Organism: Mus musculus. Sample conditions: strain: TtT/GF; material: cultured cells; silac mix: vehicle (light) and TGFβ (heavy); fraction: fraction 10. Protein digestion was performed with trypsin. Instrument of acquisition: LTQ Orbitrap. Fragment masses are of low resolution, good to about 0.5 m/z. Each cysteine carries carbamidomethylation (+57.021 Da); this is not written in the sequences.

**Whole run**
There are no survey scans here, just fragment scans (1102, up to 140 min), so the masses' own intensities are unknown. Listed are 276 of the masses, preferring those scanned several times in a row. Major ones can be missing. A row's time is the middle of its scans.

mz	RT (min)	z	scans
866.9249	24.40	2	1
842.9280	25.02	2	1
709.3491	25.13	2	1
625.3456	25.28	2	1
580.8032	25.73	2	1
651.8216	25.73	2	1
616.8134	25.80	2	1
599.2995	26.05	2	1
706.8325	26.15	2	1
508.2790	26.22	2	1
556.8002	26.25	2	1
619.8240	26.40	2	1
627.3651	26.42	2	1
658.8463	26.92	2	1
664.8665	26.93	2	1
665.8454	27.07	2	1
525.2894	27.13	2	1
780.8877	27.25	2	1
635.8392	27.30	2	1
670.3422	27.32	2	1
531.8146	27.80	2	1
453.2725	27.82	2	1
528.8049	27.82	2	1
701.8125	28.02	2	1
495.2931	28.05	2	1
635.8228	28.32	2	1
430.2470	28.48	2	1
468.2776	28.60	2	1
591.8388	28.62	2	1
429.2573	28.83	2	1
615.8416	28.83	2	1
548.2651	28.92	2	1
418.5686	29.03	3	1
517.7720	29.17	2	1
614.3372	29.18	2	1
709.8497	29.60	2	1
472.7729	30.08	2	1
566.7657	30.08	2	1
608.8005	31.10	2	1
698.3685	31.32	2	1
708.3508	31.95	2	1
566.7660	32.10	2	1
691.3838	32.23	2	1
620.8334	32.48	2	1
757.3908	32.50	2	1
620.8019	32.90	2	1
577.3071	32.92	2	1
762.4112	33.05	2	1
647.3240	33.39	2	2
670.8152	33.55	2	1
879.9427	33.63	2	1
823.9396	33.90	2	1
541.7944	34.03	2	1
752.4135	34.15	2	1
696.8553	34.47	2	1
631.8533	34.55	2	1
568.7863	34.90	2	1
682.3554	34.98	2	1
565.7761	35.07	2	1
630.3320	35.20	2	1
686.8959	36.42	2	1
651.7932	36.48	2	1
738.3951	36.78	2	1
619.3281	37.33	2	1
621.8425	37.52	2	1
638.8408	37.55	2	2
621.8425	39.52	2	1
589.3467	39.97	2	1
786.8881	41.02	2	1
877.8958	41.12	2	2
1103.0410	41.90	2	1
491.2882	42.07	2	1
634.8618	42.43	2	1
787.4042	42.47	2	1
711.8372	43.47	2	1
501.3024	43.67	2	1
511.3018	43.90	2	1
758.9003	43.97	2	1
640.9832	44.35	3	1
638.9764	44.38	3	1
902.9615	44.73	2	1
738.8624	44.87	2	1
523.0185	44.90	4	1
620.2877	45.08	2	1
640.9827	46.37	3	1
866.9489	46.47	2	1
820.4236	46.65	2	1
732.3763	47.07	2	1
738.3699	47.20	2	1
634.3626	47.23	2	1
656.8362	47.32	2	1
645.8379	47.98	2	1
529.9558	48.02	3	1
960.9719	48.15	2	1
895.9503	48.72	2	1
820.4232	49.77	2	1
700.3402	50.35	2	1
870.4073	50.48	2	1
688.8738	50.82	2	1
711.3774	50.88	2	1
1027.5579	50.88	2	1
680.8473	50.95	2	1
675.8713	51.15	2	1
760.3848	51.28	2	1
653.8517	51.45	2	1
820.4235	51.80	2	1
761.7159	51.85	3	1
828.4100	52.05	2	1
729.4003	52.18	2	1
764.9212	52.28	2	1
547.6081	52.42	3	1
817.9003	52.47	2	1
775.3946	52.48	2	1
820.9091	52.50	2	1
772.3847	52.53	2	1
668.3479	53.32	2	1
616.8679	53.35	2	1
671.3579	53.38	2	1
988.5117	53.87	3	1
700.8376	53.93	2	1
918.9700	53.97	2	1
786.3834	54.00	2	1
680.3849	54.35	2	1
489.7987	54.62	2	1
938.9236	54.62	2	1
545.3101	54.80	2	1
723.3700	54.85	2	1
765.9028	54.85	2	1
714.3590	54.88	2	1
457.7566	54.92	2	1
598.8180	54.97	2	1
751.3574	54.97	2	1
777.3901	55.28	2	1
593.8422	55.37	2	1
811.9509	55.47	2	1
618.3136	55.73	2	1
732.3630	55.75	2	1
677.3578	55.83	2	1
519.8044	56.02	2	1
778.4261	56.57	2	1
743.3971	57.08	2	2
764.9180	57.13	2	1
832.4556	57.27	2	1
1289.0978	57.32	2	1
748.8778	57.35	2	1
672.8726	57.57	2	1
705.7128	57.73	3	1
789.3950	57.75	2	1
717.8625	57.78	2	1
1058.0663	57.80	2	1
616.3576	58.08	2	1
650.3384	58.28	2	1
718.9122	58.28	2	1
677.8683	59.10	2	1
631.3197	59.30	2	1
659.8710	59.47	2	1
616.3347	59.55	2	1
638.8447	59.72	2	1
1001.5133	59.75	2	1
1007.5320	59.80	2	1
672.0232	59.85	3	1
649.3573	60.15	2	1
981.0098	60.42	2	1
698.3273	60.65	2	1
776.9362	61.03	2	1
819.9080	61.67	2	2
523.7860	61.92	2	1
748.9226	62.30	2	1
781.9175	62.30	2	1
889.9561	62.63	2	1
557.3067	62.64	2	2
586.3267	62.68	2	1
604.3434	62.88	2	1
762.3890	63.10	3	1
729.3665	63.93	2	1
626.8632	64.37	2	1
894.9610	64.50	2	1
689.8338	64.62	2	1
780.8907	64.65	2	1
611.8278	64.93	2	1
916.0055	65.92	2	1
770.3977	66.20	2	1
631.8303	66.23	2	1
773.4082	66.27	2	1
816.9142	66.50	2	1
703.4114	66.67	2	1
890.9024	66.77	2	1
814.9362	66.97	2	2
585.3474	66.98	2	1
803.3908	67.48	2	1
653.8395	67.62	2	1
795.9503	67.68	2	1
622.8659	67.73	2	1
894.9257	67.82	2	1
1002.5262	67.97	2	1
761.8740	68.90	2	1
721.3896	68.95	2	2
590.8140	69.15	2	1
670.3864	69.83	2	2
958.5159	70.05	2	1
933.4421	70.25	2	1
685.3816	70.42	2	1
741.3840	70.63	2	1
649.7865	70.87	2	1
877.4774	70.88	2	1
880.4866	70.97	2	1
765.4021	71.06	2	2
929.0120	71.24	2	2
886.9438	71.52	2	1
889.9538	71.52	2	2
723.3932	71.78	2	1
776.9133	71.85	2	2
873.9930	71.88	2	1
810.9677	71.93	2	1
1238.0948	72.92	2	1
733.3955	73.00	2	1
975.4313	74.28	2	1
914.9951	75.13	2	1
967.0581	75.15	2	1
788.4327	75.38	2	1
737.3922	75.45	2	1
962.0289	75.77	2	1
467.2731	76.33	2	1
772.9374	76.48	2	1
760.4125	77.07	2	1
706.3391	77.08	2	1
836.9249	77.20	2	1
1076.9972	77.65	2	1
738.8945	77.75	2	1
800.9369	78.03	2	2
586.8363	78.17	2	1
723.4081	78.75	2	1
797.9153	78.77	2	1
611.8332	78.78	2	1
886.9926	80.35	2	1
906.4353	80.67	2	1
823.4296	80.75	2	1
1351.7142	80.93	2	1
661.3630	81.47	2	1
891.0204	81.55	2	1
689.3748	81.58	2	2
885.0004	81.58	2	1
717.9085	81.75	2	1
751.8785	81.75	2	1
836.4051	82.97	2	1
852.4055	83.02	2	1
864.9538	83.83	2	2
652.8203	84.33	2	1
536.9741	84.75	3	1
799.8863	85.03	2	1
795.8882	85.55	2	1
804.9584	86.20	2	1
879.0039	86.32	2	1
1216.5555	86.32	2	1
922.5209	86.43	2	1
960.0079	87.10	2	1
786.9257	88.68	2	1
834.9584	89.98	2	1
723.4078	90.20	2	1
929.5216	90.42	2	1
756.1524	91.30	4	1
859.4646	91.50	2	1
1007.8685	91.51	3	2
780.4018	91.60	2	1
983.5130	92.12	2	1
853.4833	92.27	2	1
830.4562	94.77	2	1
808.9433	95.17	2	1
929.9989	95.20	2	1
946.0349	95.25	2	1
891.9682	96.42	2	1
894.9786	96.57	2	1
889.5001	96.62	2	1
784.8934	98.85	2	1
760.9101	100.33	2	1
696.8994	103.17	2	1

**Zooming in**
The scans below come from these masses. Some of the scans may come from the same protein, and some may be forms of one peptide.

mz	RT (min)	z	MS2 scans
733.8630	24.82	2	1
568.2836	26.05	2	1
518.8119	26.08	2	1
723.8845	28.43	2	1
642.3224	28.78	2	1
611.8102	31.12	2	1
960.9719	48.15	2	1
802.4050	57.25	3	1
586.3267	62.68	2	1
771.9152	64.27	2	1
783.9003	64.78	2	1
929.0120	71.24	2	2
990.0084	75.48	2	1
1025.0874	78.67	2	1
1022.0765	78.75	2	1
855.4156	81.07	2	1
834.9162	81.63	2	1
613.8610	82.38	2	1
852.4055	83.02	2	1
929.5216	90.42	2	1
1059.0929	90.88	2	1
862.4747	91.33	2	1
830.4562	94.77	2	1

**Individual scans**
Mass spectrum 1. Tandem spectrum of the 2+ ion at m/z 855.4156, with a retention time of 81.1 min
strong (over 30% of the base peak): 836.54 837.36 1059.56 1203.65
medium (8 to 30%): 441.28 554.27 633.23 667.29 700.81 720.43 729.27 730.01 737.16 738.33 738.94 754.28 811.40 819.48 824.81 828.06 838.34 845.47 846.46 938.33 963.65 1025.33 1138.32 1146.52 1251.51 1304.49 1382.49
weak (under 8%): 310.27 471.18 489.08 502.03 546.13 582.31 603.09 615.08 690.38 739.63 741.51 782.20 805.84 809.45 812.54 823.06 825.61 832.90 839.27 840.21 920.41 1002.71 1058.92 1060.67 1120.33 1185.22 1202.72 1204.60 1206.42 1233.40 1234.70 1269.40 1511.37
Peaks accounted for: 310.27 [y2+] | 441.28 [y3+] | 554.27 [y4+] | 667.29 [y5+] | 754.28 [y6+] | 1059.56 [y9+] | 1146.52 [y10+] | 1203.65 [y11+] | 1304.49 [y12+] | 738.33 [y15++] | 1269.40 [b14+] | 729.27 [y15-H2O++] | 489.08 [b6-H2O+] | 546.13 [b7-H2O+] | 633.23 [b8-H2O+] | 690.38 [b9-H2O+] | 938.33 [b11-H2O+] | 1025.33 [b12-H2O+] | 1138.32 [b13-H2O+] | 1251.51 [b14-H2O+] | 1382.49 [b15-H2O+] | 837.36 [b10-H2O+ or y7-H2O+] | 1060.67 [y9+ M+1] | 1204.60 [y11+ M+1]
Peptide: SFGGGTGSGFTSLLMER(+6.02) (99%)
Protein: Tubulin alpha-1A chain (Tuba1a, P68369) (or a close relative)

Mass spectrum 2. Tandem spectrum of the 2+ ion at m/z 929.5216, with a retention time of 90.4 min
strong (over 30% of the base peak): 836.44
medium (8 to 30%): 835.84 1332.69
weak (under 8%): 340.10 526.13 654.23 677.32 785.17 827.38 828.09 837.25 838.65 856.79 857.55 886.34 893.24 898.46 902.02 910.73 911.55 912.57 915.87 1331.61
Peaks accounted for: 677.32 [y6+] | 1332.69 [y12+] | 836.44 [y15++] | 886.34 [y16++] | 526.13 [b5+] | 827.38 [y15-H2O++] | 911.55 [a9+]
Peptide: SVPNQPTTNEILQAVLK(+6.02) (85%)
Protein: Proteasome adapter and scaffold protein ECM29 (Ecpas, Q6PDI5)

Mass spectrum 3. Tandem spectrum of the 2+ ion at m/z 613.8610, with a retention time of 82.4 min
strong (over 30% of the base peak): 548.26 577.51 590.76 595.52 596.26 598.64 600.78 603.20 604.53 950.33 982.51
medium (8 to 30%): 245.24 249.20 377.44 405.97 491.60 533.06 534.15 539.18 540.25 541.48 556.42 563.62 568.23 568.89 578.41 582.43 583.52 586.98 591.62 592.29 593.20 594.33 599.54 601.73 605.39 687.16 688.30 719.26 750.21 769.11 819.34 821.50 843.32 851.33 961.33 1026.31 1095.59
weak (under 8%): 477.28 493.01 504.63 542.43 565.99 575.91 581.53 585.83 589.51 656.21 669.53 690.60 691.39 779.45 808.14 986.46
Peaks accounted for: 245.24 [y2+] | 477.28 [y4+] | 821.50 [y7+] | 540.25 [b4+] | 851.33 [b7+] | 982.51 [b8+] | 1095.59 [b9+] | 548.26 [b9++] | 249.20 [a2+] | 604.53 [p-H2O++]
Peptide: YLEK(+6.02)PITMLL (99%)
Protein: Dihydrolipoyllysine-residue acetyltransferase component of pyruvate dehydrogenase complex, mitochondrial (Dlat, Q8BMF4)

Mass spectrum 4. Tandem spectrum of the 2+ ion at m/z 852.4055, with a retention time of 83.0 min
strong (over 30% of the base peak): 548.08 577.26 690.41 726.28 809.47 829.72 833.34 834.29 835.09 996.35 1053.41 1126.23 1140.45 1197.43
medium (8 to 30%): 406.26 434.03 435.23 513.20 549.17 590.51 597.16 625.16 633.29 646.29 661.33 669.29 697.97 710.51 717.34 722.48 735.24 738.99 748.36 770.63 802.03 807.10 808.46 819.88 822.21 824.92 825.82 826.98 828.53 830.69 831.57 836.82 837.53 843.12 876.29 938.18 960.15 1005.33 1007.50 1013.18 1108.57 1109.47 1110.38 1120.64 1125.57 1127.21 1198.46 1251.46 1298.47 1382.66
Compared with scan 1, this peptide measures about 6.02 Da lighter. Moved by the same mass: scan 1's y4+ to 548.08, y5+ to 661.33, y6+ to 748.36, y9+ to 1053.41, y10+ to 1140.45.
Peaks accounted for: 548.08 [y4+] | 661.33 [y5+] | 748.36 [y6+] | 996.35 [y8+] | 1053.41 [y9+] | 1140.45 [y10+] | 1197.43 [y11+] | 1298.47 [y12+] | 735.24 [y15++] | 938.18 [b11-H2O+] | 1251.46 [b14-H2O+] | 549.17 [y4+ M+1] | 1198.46 [y11+ M+1]
Peptide: SFGGGTGSGFTSLLMER (99%)
Protein: Tubulin alpha-1A chain (Tuba1a, P68369) (or a close relative)

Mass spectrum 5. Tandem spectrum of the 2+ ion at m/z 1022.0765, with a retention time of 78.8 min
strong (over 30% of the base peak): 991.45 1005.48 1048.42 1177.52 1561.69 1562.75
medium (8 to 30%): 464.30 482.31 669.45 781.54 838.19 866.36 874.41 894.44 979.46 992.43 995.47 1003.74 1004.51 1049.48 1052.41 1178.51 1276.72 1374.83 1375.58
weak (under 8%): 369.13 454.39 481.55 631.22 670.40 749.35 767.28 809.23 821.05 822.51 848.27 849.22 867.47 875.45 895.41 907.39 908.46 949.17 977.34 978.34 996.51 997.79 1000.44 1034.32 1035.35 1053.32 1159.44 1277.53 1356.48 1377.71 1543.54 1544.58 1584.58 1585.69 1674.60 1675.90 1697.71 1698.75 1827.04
Peaks accounted for: 669.45 [y6+] | 894.44 [y9+] | 991.45 [y10+] | 1048.42 [y11+] | 1177.52 [y12+] | 1276.72 [y13+] | 1377.71 [y14+] | 1561.69 [y16+] | 781.54 [y16++] | 369.13 [b4+] | 482.31 [b5+] | 767.28 [b8+] | 866.36 [b9+] | 995.47 [b10+] | 1052.41 [b11+] | 1374.83 [b15+] | 1584.58 [b17+] | 1697.71 [b18+] | 1159.44 [y12-H2O+] | 464.30 [b5-H2O+] | 749.35 [b8-H2O+] | 848.27 [b9-H2O+] | 977.34 [b10-H2O+] | 1034.32 [b11-H2O+] | 1356.48 [b15-H2O+] | 454.39 [a5+] | 838.19 [y17++ or a9+] | 670.40 [y6+ M+1] | 849.22 [b9-H2O+ M+1] | 867.47 [b9+ M+1] | 895.41 [y9+ M+1] | 978.34 [b10-H2O+ M+1] | 992.43 [y10+ M+1] | 996.51 [b10+ M+1] | 1049.48 [y11+ M+1] | 1053.32 [b11+ M+1] | 1178.51 [y12+ M+1] | 1277.53 [y13+ M+1] | 1562.75 [y16+ M+1] | 1585.69 [b17+ M+1] | 1698.75 [b18+ M+1]
Peptide: SPALLPSTVEGPPGAPLLQAK (99%)
Protein: 182 kDa tankyrase-1-binding protein (Tnks1bp1, P58871)

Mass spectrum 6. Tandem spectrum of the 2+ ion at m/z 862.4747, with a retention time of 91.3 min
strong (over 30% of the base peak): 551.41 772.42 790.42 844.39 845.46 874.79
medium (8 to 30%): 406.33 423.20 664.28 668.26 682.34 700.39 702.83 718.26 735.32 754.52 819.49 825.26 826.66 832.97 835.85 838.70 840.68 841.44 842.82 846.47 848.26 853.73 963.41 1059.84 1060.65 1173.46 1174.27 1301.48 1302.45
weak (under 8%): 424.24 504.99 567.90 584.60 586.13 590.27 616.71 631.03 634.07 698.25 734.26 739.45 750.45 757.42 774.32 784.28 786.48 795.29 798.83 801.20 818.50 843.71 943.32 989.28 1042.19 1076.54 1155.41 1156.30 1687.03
Peaks accounted for: 423.20 [y3+] | 551.41 [y4+] | 664.28 [y5+] | 735.32 [y6+] | 963.41 [y8+] | 1076.54 [y9+] | 784.28 [y13++] | 989.28 [b9+] | 1173.46 [b11+] | 1301.48 [b12+] | 718.26 [y6-NH3+] | 631.03 [b6-NH3+] | 1155.41 [b11-H2O+] | 424.24 [y3+ M+1] | 1156.30 [b11-H2O+ M+1] | 1174.27 [b11+ M+1] | 1302.45 [b12+ M+1]
Peptide: GVTYNIIVEALQNQR(+6.02) (99%)
Protein: Fibronectin (Fn1, P11276)

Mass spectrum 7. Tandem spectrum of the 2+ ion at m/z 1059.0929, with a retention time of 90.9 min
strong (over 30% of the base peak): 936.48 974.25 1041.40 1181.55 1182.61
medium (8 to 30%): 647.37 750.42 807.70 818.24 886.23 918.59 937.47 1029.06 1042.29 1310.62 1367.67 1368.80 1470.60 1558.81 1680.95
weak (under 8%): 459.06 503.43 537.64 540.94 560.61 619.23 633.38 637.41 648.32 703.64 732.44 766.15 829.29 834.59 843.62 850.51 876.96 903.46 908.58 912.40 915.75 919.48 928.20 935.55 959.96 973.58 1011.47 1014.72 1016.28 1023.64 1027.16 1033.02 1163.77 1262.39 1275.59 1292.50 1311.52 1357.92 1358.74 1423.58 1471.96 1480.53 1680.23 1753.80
Peaks accounted for: 503.43 [y5+] | 647.37 [y7+] | 1181.55 [y13+] | 1310.62 [y14+] | 1367.67 [y15+] | 974.25 [y22++] | 637.41 [b8+] | 750.42 [b9+] | 807.70 [b10+] | 936.48 [b11+] | 1470.60 [b17+] | 912.40 [y10-H2O+] | 1163.77 [y13-H2O+] | 619.23 [b8-H2O+] | 732.44 [b9-H2O+] | 918.59 [b11-H2O+] | 908.58 [a11+] | 648.32 [y7+ M+1] | 919.48 [b11-H2O+ M+1] | 937.47 [b11+ M+1] | 1182.61 [y13+ M+1] | 1311.52 [y14+ M+1] | 1368.80 [y15+ M+1]
Peptide: GLPGIAGALGEPGPLGISGPPGAR(+6.02) (90%)
Protein: Collagen alpha-2(I) chain (Col1a2, Q01149)

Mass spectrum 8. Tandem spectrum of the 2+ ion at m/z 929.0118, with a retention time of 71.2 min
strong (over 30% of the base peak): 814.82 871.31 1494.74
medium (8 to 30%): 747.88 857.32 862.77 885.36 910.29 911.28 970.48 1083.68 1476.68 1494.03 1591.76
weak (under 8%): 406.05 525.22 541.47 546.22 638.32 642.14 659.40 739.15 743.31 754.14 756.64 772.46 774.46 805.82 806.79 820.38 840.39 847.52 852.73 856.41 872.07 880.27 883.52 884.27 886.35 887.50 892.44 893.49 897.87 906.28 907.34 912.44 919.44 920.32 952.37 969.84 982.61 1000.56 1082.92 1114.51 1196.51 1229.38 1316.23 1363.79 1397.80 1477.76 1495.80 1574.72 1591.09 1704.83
Peaks accounted for: 642.14 [y5+] | 743.31 [y6+] | 857.32 [y7+] | 970.48 [y8+] | 1083.68 [y9+] | 1397.80 [y12+] | 1494.74 [y13+] | 747.88 [y13++] | 814.82 [y14++] | 871.31 [y15++] | 774.46 [b7+] | 887.50 [b8+] | 1000.56 [b9+] | 1114.51 [b10+] | 1476.68 [b13+] | 1591.76 [b14+] | 1704.83 [b15+] | 840.39 [y7-NH3+] | 952.37 [y8-H2O+] | 982.61 [b9-H2O+] | 1574.72 [b14-NH3+] | 1495.80 [y13+ M+1]
Peptide: DLK(+6.02)PSNLLLNTTCDLK(+6.02) (50%) / DLK(+6.02)PSNLLINTTCDLK(+6.02) (50%)
Leucine and isoleucine cannot be told apart here.
Protein: Mitogen-activated protein kinase 1 (Mapk1, P63085) (or a close relative)

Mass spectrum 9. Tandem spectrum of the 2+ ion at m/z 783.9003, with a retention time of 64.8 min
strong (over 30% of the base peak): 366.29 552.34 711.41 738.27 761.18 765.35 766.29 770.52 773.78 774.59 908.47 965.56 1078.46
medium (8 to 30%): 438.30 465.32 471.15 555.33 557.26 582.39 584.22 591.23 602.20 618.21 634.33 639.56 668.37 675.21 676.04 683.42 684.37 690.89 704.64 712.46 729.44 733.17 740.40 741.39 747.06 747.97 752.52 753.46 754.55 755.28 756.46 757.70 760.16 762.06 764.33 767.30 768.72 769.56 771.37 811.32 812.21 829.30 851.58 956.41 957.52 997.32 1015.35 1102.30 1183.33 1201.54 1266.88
Peaks accounted for: 366.29 [y3+] | 465.32 [y4+] | 552.34 [y5+] | 738.27 [y6+] | 851.58 [y7+] | 908.47 [y8+] | 965.56 [y9+] | 1078.46 [y10+] | 740.40 [y14++] | 602.20 [b6+] | 829.30 [b9+] | 1015.35 [b10+] | 1102.30 [b11+] | 1201.54 [b12+] | 471.15 [b5-H2O+] | 584.22 [b6-H2O+] | 811.32 [b9-H2O+] | 774.59 [p-H2O++]
Peptide: SANSELGGIWSVGQR(+6.02) (99%)
Protein: COP9 signalosome complex subunit 8 (Cops8, Q8VBV7)

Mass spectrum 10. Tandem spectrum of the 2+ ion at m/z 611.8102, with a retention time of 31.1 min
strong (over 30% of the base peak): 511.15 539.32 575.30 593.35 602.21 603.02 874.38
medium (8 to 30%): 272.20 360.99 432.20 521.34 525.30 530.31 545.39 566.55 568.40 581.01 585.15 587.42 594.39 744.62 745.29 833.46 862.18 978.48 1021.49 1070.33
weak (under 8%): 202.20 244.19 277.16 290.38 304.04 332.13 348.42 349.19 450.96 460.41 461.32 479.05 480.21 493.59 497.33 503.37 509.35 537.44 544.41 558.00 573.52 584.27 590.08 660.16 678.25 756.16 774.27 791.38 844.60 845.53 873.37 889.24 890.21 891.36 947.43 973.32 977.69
Peaks accounted for: 360.99 [y3+] | 432.20 [y4+] | 545.39 [y5+] | 745.29 [y7+] | 874.38 [y8+] | 1021.49 [y9+] | 511.15 [y9++] | 568.40 [y10++] | 678.25 [b6+] | 791.38 [b7+] | 862.18 [b8+] | 1070.33 [b10+] | 272.20 [y2-H2O+] | 332.13 [b3-NH3+] | 590.08 [b5-NH3+] | 660.16 [b6-H2O+] | 774.27 [b7-NH3+]
Peptide: SNFEEALAAHK(+6.02) (99%)
Protein: Protein disulfide-isomerase (P4hb, P09103)

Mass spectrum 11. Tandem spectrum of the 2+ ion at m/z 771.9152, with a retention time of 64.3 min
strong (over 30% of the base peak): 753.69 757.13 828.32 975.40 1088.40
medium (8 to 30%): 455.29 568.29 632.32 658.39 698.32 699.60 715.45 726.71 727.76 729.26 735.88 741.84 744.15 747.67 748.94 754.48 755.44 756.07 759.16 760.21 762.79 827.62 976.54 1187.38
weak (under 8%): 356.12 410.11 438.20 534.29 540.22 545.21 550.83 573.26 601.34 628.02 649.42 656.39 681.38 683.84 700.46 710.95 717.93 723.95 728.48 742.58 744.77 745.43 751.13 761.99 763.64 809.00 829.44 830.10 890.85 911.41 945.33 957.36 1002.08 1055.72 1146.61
Peaks accounted for: 545.21 [y4+] | 632.32 [y5+] | 828.32 [y7+] | 975.40 [y8+] | 1088.40 [y9+] | 1187.38 [y10+] | 658.39 [y11++] | 356.12 [b3+] | 455.29 [b4+] | 568.29 [b5+] | 911.41 [b8+] | 957.36 [y8-H2O+] | 438.20 [b4-NH3+] | 698.32 [b6-NH3+] | 540.22 [a5+] | 715.45 [b6+ or y12++] | 762.79 [p-H2O++] | 829.44 [y7+ M+1] | 976.54 [y8+ M+1]
Peptide: LNQVIFPVSYNDK(+6.02) (99%)
Protein: N-alpha-acetyltransferase 50 (Naa50, Q6PGB6)

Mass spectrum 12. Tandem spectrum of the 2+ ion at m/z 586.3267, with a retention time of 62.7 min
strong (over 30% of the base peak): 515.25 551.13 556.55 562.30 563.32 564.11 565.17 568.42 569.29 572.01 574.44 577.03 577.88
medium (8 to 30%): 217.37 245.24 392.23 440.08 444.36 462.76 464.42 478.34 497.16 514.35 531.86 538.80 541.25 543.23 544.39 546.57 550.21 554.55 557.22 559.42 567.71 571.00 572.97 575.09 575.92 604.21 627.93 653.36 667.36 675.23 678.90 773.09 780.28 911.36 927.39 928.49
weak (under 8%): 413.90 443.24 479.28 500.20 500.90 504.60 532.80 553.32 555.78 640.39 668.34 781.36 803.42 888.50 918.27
Peaks accounted for: 497.16 [y4+] | 568.42 [y5+] | 667.36 [y6+] | 780.28 [y7+] | 927.39 [y8+] | 464.42 [y8++] | 245.24 [b2+] | 392.23 [b3+] | 604.21 [b5+] | 675.23 [b6+] | 803.42 [b7+] | 918.27 [b8+] | 550.21 [y5-H2O+] | 577.03 [p-H2O++] | 668.34 [y6+ M+1] | 781.36 [y7+ M+1] | 928.49 [y8+ M+1]
Peptide: MLFLVAQDTK(+6.02) (99%)
Protein: Immunity-related GTPase family M protein 1 (Irgm1, Q60766)

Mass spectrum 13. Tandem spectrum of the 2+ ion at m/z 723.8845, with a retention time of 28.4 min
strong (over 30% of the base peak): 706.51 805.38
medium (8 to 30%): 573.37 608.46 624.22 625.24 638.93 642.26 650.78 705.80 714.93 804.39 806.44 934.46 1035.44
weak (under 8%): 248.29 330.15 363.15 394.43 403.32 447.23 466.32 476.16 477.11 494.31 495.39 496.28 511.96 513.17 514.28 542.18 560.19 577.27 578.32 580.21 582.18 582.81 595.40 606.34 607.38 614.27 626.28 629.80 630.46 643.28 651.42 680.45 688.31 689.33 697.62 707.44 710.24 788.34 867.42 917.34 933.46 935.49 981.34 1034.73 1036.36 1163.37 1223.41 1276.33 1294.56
Peaks accounted for: 466.32 [y4+] | 580.21 [y5+] | 805.38 [y7+] | 934.46 [y8+] | 1035.44 [y9+] | 582.18 [y10++] | 638.93 [y11++] | 513.17 [b5+] | 642.26 [b6+] | 867.42 [b8+] | 981.34 [b9+] | 1223.41 [b11+] | 1294.56 [b12+] | 788.34 [y7-NH3+] | 917.34 [y8-NH3+] | 573.37 [y10-H2O++] | 624.22 [b6-H2O+] | 614.27 [a6+] | 714.93 [p-H2O++] | 643.28 [b6+ M+1] | 806.44 [y7+ M+1] | 935.49 [y8+ M+1] | 1036.36 [y9+ M+1]
Peptide: GLLQTEPQNNQAK(+6.02) (99%)
Protein: Mitochondrial fission 1 protein (Fis1, Q9CQ92)

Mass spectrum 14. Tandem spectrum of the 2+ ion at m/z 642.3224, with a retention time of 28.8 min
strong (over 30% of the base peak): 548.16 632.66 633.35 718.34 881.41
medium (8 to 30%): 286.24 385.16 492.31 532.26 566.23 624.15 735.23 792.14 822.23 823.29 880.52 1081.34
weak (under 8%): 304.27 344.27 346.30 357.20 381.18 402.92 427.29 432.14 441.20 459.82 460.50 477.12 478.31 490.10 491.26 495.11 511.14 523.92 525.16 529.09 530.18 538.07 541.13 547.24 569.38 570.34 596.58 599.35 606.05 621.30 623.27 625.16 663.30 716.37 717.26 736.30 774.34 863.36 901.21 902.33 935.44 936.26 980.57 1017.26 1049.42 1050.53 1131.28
Peaks accounted for: 492.31 [y4+] | 621.30 [y5+] | 718.34 [y6+] | 881.41 [y7+] | 980.57 [y8+] | 1081.34 [y9+] | 304.27 [b3+] | 566.23 [b5+] | 663.30 [b6+] | 792.14 [b7+] | 863.36 [y7-H2O+] | 532.26 [y9-H2O++] | 286.24 [b3-H2O+] | 385.16 [b4-H2O+] | 548.16 [b5-H2O+] | 774.34 [b7-H2O+] | 633.35 [p-H2O++]
Peptide: MATVYPEPQNK(+6.02) (99%)
Protein: NADP-dependent malic enzyme (Me1, P06801)

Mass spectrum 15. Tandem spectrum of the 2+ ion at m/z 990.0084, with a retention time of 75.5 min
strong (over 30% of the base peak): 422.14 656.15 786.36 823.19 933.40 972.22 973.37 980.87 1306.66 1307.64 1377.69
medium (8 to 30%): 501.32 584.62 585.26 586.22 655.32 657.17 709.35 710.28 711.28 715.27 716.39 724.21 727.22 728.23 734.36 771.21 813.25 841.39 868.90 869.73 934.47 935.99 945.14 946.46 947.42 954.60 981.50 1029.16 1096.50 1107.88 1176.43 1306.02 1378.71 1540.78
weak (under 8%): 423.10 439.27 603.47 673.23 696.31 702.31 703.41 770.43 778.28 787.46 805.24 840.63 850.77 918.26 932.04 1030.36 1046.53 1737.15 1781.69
Peaks accounted for: 786.36 [y6+] | 933.40 [y7+] | 1096.50 [y8+] | 1306.66 [y10+] | 1377.69 [y11+] | 1540.78 [y12+] | 771.21 [y12++] | 868.90 [y14++] | 439.27 [b4+] | 673.23 [b6+] | 770.43 [b7+] | 1046.53 [b9+] | 422.14 [b4-NH3+] | 585.26 [b5-NH3+] | 655.32 [b6-H2O+] | 656.15 [b6-NH3+] | 1176.43 [b10-NH3+] | 1781.69 [b15-NH3+] | 980.87 [p-H2O++] | 423.10 [b4-NH3+ M+1] | 657.17 [b6-NH3+ M+1] | 787.46 [y6+ M+1] | 934.47 [y7+ M+1] | 1307.64 [y10+ M+1] | 1378.71 [y11+ M+1]
Peptide: QNPVYAPLYFPEELHR(+6.02) (99%)
Protein: Heme oxygenase 1 (Hmox1, P14901)

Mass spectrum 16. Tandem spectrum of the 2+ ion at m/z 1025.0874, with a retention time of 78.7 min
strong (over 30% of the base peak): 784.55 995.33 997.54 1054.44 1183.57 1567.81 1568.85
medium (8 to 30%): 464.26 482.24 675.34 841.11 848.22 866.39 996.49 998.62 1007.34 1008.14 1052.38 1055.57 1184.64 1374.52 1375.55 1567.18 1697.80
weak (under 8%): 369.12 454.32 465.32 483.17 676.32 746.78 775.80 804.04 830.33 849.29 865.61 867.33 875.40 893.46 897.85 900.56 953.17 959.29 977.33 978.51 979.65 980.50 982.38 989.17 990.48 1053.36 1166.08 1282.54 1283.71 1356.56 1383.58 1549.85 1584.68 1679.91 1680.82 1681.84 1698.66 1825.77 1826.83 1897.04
Compared with scan 5, this peptide measures about 6.02 Da heavier. Recurring here: scan 5's b4+, b5+, b9+, b10+, b11+, b15+, b17+ and b18+. Shifted by that mass: that scan's y6+ to 675.34, y9+ to 900.56, y10+ to 997.54, y11+ to 1054.44, y12+ to 1183.57.
Peaks accounted for: 675.34 [y6+] | 900.56 [y9+] | 997.54 [y10+] | 1054.44 [y11+] | 1183.57 [y12+] | 1282.54 [y13+] | 1383.58 [y14+] | 1567.81 [y16+] | 784.55 [y16++] | 1680.82 [y17+] | 841.11 [y17++] | 369.12 [b4+] | 482.24 [b5+] | 866.39 [b9+] | 995.33 [b10+] | 1052.38 [b11+] | 1374.52 [b15+] | 1584.68 [b17+] | 1697.80 [b18+] | 1825.77 [b19+] | 1897.04 [b20+] | 980.50 [y10-NH3+] | 1549.85 [y16-H2O+] | 464.26 [b5-H2O+] | 977.33 [b10-H2O+] | 1356.56 [b15-H2O+] | 1679.91 [b18-H2O+] | 454.32 [a5+] | 483.17 [b5+ M+1] | 676.32 [y6+ M+1] | 867.33 [b9+ M+1] | 978.51 [b10-H2O+ M+1] | 996.49 [b10+ M+1] | 998.62 [y10+ M+1] | 1053.36 [b11+ M+1] | 1055.57 [y11+ M+1] | 1184.64 [y12+ M+1] | 1375.55 [b15+ M+1] | 1568.85 [y16+ M+1] | 1681.84 [y17+ M+1] | 1698.66 [b18+ M+1] | 1826.83 [b19+ M+1]
Peptide: SPALLPSTVEGPPGAPLLQAK(+6.02) (99%)
Protein: 182 kDa tankyrase-1-binding protein (Tnks1bp1, P58871)

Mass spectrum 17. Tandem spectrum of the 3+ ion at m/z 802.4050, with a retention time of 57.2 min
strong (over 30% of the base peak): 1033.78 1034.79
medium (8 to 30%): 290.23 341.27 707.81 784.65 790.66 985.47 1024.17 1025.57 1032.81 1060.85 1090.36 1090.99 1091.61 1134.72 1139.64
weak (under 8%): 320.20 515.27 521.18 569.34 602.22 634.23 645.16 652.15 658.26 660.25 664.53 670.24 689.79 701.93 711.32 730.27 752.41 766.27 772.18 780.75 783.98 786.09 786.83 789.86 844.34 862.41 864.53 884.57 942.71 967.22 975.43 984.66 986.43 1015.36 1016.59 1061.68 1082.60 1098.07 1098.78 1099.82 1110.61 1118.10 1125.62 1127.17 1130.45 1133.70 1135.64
Peaks accounted for: 341.27 [y3+] | 660.25 [y6+] | 884.57 [y8+] | 985.47 [y9+] | 942.71 [y18++] | 1034.79 [y20++] | 1090.99 [y21++] | 1134.72 [y22++] | 290.23 [b6++] | 862.41 [b9+] | 1032.81 [b20++] | 1127.17 [b22++] | 1025.57 [y20-H2O++] | 320.20 [b3-H2O+] | 1024.17 [b20-H2O++] | 986.43 [y9+ M+1]
Peptide: HSLPSGLGLSETQITSHGFDSTK(+6.02) (99%)
Protein: Arfaptin-1 (Arfip1, G5E8V9)

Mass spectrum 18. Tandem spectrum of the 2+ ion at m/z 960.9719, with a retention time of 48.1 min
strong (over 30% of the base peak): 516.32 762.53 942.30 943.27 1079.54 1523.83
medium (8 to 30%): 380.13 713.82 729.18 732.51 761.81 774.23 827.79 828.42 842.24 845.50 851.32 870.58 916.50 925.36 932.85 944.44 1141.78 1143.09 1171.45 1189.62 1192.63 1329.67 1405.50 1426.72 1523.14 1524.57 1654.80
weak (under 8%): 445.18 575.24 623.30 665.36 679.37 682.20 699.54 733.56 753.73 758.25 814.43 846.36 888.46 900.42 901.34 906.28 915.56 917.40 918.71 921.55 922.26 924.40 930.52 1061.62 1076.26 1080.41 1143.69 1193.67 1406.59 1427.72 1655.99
Peaks accounted for: 516.32 [y4+] | 732.51 [y6+] | 845.50 [y7+] | 916.50 [y8+] | 1079.54 [y9+] | 1192.63 [y10+] | 1329.67 [y11+] | 665.36 [y11++] | 1426.72 [y12+] | 713.82 [y12++] | 1523.83 [y13+] | 762.53 [y13++] | 1654.80 [y14+] | 827.79 [y14++] | 729.18 [b6+] | 1189.62 [b10+] | 1405.50 [b12+] | 1061.62 [y9-H2O+] | 380.13 [b3-H2O+] | 575.24 [b5-NH3+] | 814.43 [a7+] | 733.56 [y6+ M+1] | 846.36 [y7+ M+1] | 917.40 [y8+ M+1] | 1080.41 [y9+ M+1] | 1193.67 [y10+ M+1] | 1406.59 [b12+ M+1] | 1427.72 [y12+ M+1] | 1655.99 [y14+ M+1]
Peptide: HEMPPHIYAITDTAYR(+6.02) (99%)
Protein: Myosin-9 (Myh9, Q8VDD5)

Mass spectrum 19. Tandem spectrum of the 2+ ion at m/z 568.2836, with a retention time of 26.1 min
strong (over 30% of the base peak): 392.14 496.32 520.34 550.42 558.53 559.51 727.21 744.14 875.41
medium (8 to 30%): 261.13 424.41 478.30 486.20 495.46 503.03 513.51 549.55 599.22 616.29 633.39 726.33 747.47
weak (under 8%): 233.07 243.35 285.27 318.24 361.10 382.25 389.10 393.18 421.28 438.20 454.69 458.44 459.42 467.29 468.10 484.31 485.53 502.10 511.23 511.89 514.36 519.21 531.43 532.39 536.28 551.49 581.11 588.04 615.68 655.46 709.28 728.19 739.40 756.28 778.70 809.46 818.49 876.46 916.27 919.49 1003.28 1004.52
Peaks accounted for: 392.14 [y3+] | 520.34 [y4+] | 633.39 [y5+] | 747.47 [y6+] | 818.49 [y7+] | 875.41 [y8+] | 1004.52 [y9+] | 261.13 [b2+] | 318.24 [b3+] | 389.10 [b4+] | 616.29 [b6+] | 744.14 [b7+] | 486.20 [b5-NH3+] | 599.22 [b6-NH3+] | 726.33 [b7-H2O+] | 233.07 [a2+] | 361.10 [a4+] | 503.03 [b5+ or y9++] | 393.18 [y3+ M+1] | 876.46 [y8+ M+1]
Peptide: MEGANIQPNR(+6.02) (99%)
Protein: Leucine-rich PPR motif-containing protein, mitochondrial (Lrpprc, Q6PB66)

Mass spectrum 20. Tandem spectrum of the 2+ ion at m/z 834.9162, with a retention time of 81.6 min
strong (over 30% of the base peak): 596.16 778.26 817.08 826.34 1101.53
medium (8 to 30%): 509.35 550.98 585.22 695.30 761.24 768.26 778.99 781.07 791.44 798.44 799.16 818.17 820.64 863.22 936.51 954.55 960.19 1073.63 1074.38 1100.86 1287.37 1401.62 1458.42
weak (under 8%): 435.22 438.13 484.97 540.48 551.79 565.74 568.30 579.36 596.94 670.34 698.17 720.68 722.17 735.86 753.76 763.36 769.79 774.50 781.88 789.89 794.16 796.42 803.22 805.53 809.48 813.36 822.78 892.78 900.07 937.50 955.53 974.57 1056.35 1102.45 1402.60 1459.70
Peaks accounted for: 438.13 [y3+] | 509.35 [y4+] | 596.16 [y5+] | 695.30 [y6+] | 826.34 [y7+] | 954.55 [y8+] | 1101.53 [y9+] | 1287.37 [y10+] | 1401.62 [y11+] | 1458.42 [y12+] | 778.26 [y13++] | 568.30 [b5+] | 974.57 [b8+] | 1073.63 [b9+] | 579.36 [y5-NH3+] | 809.48 [y7-NH3+] | 936.51 [y8-H2O+] | 698.17 [b6-NH3+] | 1056.35 [b9-NH3+] | 955.53 [y8+ M+1] | 1102.45 [y9+ M+1] | 1402.60 [y11+ M+1]
Peptide: IPGNWFQMVSAQER(+6.02) (99%)
Protein: Filamin-C (Flnc, Q8VHX6)

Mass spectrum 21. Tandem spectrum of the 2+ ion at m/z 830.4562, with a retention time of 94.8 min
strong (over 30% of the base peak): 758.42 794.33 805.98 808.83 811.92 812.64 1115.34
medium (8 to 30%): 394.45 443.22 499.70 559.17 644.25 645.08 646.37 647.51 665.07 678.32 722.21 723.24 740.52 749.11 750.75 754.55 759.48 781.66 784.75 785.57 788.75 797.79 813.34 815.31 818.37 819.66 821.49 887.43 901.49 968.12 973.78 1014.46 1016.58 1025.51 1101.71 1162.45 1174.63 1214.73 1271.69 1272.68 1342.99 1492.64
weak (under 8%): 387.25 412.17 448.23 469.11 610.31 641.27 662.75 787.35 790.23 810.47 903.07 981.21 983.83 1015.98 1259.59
Peaks accounted for: 412.17 [y4+] | 559.17 [y5+] | 646.37 [y6+] | 1016.58 [y9+] | 1115.34 [y10+] | 1214.73 [y11+] | 1271.69 [y12+] | 644.25 [b7+] | 901.49 [b9+] | 1014.46 [b10+] | 1101.71 [b11+] | 754.55 [b8-H2O+] | 821.49 [p-H2O++] | 647.51 [y6+ M+1] | 1272.68 [y12+ M+1]
Peptide: LGFAGVVQEISFGTTK(+6.02) (99%)
Protein: T-complex protein 1 subunit epsilon (Cct5, P80316)

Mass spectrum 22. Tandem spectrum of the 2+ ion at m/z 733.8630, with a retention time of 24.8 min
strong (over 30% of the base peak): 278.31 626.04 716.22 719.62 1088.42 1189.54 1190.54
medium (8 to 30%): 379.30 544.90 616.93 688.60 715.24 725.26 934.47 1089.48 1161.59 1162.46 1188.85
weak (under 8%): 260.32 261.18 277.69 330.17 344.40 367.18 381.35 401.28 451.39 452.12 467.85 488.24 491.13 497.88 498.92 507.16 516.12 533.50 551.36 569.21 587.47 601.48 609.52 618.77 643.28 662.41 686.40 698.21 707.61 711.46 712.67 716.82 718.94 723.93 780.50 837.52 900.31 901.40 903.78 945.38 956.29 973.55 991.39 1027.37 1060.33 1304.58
Peaks accounted for: 278.31 [y2+] | 780.50 [y7+] | 837.52 [y8+] | 934.47 [y9+] | 467.85 [y9++] | 991.39 [y10+] | 1088.42 [y11+] | 544.90 [y11++] | 626.04 [y12++] | 379.30 [b3+] | 533.50 [b5+] | 1189.54 [b12+] | 260.32 [y2-H2O+] | 261.18 [y2-NH3+] | 973.55 [y10-H2O+] | 616.93 [y12-H2O++] | 1161.59 [a12+] | 725.26 [p-H2O++] | 1089.48 [y11+ M+1] | 1190.54 [b12+ M+1]
Peptide: SER(+6.02)PGPGGGVCEPR(+6.02) (99%)
Protein: Cytokine receptor-like factor 1 (Crlf1, Q9JM58)

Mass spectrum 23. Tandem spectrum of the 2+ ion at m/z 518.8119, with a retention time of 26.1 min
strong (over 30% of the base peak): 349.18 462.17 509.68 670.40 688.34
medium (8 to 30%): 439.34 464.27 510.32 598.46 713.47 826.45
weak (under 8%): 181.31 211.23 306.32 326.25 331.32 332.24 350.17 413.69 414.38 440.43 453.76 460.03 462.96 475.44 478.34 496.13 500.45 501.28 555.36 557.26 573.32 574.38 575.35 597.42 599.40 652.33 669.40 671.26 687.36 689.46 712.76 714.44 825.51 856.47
Peaks accounted for: 181.31 [y1+] | 349.18 [y3+] | 464.27 [y4+] | 598.46 [y5+] | 713.47 [y6+] | 826.45 [y7+] | 413.69 [y7++] | 462.17 [y8++] | 211.23 [b2+] | 439.34 [b4+] | 573.32 [b5+] | 688.34 [b6+] | 331.32 [y3-H2O+] | 306.32 [b3-H2O+] | 670.40 [b6-H2O+] | 509.68 [p-H2O++] | 350.17 [y3+ M+1] | 440.43 [b4+ M+1] | 574.38 [b5+ M+1] | 599.40 [y5+ M+1] | 689.46 [b6+ M+1] | 714.44 [y6+ M+1]
Peptide: LPLDK(+6.02)DPAR(+6.02) (99%)
Protein: Plectin (Plec, Q9QXS1)

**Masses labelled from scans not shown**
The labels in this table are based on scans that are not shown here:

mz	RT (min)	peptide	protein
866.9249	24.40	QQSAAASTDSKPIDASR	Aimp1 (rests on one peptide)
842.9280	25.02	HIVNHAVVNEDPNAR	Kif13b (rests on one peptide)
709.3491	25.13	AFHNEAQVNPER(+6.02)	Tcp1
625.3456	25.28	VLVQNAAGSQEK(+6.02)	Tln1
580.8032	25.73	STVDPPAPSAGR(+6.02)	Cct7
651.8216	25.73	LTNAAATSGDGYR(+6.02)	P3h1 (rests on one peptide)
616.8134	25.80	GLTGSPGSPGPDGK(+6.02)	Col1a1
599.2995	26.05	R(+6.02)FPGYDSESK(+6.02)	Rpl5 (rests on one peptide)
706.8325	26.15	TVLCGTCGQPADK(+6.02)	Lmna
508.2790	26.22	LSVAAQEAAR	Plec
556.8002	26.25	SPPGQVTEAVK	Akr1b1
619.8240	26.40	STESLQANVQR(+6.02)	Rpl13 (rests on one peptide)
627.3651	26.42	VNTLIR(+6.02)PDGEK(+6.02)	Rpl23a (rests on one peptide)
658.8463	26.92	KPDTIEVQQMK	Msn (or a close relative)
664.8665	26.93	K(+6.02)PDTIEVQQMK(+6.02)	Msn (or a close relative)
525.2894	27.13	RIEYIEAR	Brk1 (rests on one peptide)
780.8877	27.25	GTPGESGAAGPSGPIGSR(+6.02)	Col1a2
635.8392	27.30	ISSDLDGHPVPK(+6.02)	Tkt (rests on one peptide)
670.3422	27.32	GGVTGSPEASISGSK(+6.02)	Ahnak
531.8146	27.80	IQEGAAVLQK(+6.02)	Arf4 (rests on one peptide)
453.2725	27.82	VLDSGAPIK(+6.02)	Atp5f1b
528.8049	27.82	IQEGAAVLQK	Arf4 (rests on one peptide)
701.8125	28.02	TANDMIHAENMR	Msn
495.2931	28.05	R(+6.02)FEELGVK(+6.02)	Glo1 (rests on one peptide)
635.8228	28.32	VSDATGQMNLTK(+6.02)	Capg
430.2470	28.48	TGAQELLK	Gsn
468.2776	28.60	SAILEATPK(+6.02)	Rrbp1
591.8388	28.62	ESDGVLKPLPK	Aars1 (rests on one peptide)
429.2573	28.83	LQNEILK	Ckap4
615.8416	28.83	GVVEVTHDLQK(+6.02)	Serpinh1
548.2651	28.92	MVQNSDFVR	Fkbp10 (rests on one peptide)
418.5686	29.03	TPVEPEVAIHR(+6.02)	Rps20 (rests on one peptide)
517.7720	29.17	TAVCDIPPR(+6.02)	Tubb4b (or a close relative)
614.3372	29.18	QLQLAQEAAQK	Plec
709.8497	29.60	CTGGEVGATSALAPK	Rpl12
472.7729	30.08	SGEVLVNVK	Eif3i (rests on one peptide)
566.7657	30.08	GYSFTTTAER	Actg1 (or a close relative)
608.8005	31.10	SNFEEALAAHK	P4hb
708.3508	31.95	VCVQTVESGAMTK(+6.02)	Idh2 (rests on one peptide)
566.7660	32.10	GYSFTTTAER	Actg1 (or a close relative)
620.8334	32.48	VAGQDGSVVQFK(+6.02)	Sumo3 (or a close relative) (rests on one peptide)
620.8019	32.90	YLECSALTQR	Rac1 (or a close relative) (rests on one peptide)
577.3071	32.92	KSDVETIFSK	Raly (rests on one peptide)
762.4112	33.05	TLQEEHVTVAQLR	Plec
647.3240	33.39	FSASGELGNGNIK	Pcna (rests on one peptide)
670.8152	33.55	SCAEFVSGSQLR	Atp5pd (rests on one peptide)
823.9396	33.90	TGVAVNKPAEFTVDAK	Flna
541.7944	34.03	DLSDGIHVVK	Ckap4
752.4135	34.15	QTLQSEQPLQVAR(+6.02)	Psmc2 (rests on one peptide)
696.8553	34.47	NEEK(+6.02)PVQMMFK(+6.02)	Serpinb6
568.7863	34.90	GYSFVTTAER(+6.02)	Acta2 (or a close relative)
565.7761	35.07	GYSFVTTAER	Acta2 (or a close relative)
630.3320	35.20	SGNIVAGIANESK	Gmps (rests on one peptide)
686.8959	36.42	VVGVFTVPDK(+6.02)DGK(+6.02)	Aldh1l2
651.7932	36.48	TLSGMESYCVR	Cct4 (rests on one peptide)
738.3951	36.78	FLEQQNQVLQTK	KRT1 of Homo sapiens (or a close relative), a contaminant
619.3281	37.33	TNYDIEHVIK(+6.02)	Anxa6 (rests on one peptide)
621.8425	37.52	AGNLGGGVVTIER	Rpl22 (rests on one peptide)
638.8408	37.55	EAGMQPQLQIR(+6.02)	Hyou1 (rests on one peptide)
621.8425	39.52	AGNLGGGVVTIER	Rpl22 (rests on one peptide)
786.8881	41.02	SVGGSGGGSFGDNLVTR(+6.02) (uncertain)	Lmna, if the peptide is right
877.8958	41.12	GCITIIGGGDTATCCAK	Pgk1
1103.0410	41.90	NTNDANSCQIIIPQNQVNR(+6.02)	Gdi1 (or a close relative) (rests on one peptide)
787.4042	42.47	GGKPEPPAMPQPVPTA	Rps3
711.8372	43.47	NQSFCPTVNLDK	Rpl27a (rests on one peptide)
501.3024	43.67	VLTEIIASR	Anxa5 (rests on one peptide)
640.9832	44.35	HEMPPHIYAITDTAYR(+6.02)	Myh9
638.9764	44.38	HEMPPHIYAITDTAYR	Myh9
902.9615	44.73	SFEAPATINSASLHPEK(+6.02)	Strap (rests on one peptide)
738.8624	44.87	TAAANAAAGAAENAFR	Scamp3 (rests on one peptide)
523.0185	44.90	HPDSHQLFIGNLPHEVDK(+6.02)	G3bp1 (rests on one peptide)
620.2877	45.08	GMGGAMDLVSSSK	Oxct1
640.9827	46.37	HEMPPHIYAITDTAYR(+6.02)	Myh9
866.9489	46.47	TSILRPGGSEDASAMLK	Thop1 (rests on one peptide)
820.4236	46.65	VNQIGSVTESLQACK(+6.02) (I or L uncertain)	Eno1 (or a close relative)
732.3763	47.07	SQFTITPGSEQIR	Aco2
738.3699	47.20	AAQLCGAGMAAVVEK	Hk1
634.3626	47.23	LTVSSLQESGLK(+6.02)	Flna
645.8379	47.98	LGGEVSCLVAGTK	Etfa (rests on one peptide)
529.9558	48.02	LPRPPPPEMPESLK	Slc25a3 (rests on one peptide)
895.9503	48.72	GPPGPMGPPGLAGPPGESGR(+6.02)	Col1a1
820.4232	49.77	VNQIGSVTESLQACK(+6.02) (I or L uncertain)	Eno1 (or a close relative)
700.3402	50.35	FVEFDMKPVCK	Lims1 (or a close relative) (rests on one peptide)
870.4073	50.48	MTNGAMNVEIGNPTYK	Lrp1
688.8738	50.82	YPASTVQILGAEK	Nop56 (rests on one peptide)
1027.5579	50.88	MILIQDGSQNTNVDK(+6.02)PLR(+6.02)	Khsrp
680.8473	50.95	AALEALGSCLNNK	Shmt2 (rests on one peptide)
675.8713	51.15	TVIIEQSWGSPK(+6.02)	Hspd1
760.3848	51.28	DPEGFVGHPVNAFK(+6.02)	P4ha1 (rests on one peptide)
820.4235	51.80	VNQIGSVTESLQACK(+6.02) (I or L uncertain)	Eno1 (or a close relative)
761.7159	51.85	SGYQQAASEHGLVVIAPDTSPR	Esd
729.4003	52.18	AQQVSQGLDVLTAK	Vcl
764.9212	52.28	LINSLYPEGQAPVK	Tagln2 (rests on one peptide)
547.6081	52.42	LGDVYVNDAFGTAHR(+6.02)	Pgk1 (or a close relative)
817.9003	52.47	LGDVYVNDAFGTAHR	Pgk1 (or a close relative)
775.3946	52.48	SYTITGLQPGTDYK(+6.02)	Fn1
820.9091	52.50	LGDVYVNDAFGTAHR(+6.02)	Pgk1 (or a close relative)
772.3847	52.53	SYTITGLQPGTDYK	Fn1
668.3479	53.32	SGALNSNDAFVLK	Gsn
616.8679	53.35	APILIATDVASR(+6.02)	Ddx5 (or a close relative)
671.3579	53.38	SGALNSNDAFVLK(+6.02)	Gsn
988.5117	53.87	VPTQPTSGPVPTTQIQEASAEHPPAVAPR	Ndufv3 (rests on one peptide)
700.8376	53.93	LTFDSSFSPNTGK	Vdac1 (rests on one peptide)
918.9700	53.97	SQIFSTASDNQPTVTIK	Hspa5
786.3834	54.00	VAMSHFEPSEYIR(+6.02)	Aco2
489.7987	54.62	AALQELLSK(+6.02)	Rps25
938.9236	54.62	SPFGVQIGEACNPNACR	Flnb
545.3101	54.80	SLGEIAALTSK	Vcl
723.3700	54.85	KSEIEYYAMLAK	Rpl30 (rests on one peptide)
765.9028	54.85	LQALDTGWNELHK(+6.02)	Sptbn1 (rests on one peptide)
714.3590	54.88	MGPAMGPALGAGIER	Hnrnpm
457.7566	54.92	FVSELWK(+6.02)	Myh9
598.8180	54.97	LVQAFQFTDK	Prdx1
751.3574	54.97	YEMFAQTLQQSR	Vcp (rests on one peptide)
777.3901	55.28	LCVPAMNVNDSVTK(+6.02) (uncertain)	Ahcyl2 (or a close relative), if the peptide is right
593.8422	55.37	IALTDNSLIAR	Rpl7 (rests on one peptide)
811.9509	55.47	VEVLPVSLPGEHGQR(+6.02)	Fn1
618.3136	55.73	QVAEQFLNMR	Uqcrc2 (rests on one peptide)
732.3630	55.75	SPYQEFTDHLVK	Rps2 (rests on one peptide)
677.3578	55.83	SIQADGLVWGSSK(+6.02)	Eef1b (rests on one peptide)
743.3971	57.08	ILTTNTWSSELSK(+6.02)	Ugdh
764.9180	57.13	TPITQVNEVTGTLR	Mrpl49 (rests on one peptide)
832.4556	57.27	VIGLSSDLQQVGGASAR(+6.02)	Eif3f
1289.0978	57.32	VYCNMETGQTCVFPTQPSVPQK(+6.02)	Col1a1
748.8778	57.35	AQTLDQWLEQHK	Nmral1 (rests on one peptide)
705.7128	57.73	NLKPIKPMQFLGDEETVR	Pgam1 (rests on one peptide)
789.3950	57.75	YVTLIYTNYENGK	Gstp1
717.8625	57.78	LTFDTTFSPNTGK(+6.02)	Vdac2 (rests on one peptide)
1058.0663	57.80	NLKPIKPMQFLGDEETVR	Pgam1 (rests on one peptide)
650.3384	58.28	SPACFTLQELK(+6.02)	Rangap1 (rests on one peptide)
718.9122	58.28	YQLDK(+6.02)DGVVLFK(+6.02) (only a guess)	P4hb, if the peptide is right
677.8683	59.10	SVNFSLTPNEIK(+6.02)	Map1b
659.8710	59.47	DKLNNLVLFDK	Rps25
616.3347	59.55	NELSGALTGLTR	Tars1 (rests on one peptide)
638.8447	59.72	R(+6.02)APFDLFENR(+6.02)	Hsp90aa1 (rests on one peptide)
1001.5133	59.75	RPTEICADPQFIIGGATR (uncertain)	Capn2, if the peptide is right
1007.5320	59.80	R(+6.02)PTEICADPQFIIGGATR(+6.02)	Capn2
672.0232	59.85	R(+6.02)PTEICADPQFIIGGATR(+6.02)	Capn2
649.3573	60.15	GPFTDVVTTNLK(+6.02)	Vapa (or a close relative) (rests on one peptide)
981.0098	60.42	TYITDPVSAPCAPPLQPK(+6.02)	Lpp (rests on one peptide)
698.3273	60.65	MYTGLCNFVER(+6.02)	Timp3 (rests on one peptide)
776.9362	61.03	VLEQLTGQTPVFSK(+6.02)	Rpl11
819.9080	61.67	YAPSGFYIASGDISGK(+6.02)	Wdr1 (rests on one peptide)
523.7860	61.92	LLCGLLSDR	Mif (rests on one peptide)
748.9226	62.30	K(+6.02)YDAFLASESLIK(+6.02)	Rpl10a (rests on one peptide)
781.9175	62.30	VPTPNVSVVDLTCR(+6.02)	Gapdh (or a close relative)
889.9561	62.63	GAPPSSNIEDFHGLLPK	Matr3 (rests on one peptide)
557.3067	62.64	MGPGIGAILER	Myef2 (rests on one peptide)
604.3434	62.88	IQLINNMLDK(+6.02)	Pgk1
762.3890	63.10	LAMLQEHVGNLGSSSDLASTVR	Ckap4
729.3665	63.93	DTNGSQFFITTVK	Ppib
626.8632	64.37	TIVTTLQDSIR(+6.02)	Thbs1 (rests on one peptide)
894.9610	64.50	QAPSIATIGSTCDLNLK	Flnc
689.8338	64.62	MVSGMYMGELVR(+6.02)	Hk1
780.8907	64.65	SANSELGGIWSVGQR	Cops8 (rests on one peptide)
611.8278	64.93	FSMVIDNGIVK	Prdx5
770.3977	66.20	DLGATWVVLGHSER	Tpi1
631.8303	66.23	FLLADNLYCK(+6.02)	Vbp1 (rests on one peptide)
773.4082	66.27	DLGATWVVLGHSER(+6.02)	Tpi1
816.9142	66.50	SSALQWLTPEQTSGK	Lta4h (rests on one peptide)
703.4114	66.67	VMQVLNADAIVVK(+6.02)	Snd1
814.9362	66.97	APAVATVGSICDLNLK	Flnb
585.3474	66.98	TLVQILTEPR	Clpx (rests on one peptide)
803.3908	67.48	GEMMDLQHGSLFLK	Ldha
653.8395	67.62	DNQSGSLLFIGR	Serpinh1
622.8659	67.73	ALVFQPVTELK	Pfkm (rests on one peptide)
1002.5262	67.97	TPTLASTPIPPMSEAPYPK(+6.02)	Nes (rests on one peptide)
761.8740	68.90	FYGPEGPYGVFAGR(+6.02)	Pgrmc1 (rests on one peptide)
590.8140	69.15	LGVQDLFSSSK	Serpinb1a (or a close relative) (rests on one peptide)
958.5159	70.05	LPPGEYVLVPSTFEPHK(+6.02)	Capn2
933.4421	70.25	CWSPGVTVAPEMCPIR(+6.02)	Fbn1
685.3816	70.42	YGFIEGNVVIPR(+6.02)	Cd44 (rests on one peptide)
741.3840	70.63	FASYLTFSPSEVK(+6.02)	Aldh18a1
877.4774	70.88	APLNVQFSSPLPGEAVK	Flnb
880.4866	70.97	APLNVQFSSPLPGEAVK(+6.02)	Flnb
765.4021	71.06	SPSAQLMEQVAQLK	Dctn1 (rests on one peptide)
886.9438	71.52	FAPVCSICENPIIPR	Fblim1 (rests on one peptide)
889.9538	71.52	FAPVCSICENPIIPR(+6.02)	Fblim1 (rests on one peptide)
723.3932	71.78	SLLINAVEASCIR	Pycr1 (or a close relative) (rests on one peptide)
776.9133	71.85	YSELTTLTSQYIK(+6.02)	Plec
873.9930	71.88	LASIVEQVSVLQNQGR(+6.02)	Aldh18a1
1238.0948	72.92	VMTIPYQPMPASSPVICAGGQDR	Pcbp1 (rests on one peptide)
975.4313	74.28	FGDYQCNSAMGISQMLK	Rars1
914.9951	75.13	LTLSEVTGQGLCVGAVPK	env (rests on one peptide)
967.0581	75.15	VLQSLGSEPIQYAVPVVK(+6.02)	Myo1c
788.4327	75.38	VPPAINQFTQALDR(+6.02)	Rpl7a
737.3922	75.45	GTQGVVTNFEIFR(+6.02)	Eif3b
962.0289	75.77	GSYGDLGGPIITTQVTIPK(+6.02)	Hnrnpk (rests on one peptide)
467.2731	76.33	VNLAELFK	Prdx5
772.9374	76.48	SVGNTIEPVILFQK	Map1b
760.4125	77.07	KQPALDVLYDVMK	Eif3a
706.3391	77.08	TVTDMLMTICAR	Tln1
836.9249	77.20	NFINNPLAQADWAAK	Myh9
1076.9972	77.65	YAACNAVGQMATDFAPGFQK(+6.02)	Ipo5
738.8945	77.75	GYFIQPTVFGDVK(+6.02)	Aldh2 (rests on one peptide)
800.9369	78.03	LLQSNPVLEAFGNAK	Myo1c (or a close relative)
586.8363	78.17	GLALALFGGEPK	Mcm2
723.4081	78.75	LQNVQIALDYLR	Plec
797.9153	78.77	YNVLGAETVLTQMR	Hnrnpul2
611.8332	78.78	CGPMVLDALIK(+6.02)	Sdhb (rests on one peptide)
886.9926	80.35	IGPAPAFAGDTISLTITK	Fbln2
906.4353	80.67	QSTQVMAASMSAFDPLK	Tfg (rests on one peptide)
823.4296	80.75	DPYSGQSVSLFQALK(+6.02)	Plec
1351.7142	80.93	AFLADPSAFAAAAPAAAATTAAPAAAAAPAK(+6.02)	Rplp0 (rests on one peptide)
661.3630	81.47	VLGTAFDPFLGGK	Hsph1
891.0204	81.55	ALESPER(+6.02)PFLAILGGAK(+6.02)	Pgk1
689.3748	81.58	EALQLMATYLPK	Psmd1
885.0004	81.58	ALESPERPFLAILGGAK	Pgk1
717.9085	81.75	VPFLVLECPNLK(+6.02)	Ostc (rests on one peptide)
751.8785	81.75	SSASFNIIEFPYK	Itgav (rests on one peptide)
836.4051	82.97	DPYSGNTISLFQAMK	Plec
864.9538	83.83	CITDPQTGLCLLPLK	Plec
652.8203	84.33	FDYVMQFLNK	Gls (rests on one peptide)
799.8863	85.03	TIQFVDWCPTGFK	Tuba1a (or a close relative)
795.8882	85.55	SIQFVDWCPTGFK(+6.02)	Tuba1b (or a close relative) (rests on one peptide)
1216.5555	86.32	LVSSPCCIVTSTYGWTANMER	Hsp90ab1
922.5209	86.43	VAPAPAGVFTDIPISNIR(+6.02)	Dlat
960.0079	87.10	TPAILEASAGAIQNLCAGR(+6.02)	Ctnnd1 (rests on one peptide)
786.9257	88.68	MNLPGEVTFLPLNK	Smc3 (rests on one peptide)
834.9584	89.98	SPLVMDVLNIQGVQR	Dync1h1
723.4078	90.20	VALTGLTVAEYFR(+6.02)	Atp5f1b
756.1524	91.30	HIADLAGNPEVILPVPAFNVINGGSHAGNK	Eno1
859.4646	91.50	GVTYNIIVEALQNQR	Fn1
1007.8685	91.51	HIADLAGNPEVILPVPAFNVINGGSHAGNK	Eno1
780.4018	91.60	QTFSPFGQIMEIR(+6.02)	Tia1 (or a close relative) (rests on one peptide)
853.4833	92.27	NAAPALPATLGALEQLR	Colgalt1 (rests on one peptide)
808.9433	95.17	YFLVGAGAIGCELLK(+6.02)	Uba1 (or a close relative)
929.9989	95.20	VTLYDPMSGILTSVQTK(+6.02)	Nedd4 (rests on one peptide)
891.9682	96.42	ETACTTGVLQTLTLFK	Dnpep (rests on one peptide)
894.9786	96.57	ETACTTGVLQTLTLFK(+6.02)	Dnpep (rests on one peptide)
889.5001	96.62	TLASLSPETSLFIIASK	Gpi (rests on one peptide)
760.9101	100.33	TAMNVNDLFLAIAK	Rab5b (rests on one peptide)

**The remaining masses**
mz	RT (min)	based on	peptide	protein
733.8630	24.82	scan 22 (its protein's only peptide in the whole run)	SER(+6.02)PGPGGGVCEPR(+6.02)	Crlf1 (rests on one peptide)
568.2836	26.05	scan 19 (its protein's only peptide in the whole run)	MEGANIQPNR(+6.02)	Lrpprc (rests on one peptide)
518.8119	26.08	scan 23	LPLDK(+6.02)DPAR(+6.02)	Plec
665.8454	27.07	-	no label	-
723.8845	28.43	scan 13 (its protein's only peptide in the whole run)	GLLQTEPQNNQAK(+6.02)	Fis1 (rests on one peptide)
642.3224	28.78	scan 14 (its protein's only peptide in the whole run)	MATVYPEPQNK(+6.02)	Me1 (rests on one peptide)
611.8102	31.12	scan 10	SNFEEALAAHK(+6.02)	P4hb
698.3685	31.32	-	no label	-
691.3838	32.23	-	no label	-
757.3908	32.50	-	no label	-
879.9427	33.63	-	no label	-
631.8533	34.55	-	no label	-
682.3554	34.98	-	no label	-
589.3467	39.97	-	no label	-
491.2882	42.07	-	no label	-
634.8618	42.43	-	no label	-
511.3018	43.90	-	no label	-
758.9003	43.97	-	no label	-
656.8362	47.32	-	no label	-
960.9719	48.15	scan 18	HEMPPHIYAITDTAYR(+6.02)	Myh9
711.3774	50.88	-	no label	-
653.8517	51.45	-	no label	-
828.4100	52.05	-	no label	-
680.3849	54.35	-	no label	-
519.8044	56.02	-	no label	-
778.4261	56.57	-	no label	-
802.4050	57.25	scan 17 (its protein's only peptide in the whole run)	HSLPSGLGLSETQITSHGFDSTK(+6.02)	Arfip1 (rests on one peptide)
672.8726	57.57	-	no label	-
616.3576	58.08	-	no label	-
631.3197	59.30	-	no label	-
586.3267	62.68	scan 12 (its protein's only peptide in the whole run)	MLFLVAQDTK(+6.02)	Irgm1 (rests on one peptide)
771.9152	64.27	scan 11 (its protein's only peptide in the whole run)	LNQVIFPVSYNDK(+6.02)	Naa50 (rests on one peptide)
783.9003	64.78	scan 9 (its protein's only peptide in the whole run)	SANSELGGIWSVGQR(+6.02)	Cops8 (rests on one peptide)
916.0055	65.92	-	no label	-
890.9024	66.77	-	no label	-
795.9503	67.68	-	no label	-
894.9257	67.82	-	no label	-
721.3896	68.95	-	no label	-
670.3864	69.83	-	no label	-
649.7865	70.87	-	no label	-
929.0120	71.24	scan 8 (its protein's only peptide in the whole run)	DLK(+6.02)PSNLLLNTTCDLK(+6.02) (I or L uncertain)	Mapk1 (or a close relative) (rests on one peptide)
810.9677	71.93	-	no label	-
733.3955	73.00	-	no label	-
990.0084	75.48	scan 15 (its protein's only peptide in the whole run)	QNPVYAPLYFPEELHR(+6.02)	Hmox1 (rests on one peptide)
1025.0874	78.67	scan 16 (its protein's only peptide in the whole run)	SPALLPSTVEGPPGAPLLQAK(+6.02)	Tnks1bp1 (rests on one peptide)
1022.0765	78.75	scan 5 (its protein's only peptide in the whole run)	SPALLPSTVEGPPGAPLLQAK	Tnks1bp1 (rests on one peptide)
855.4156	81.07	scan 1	SFGGGTGSGFTSLLMER(+6.02)	Tuba1a (or a close relative)
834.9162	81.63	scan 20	IPGNWFQMVSAQER(+6.02)	Flnc
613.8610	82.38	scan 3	YLEK(+6.02)PITMLL	Dlat
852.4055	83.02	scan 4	SFGGGTGSGFTSLLMER	Tuba1a (or a close relative)
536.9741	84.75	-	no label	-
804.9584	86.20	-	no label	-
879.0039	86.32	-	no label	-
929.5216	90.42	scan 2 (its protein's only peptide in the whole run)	SVPNQPTTNEILQAVLK(+6.02)	Ecpas (rests on one peptide)
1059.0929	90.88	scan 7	GLPGIAGALGEPGPLGISGPPGAR(+6.02)	Col1a2
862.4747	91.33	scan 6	GVTYNIIVEALQNQR(+6.02)	Fn1
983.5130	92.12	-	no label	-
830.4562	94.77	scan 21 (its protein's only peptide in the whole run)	LGFAGVVQEISFGTTK(+6.02)	Cct5 (rests on one peptide)
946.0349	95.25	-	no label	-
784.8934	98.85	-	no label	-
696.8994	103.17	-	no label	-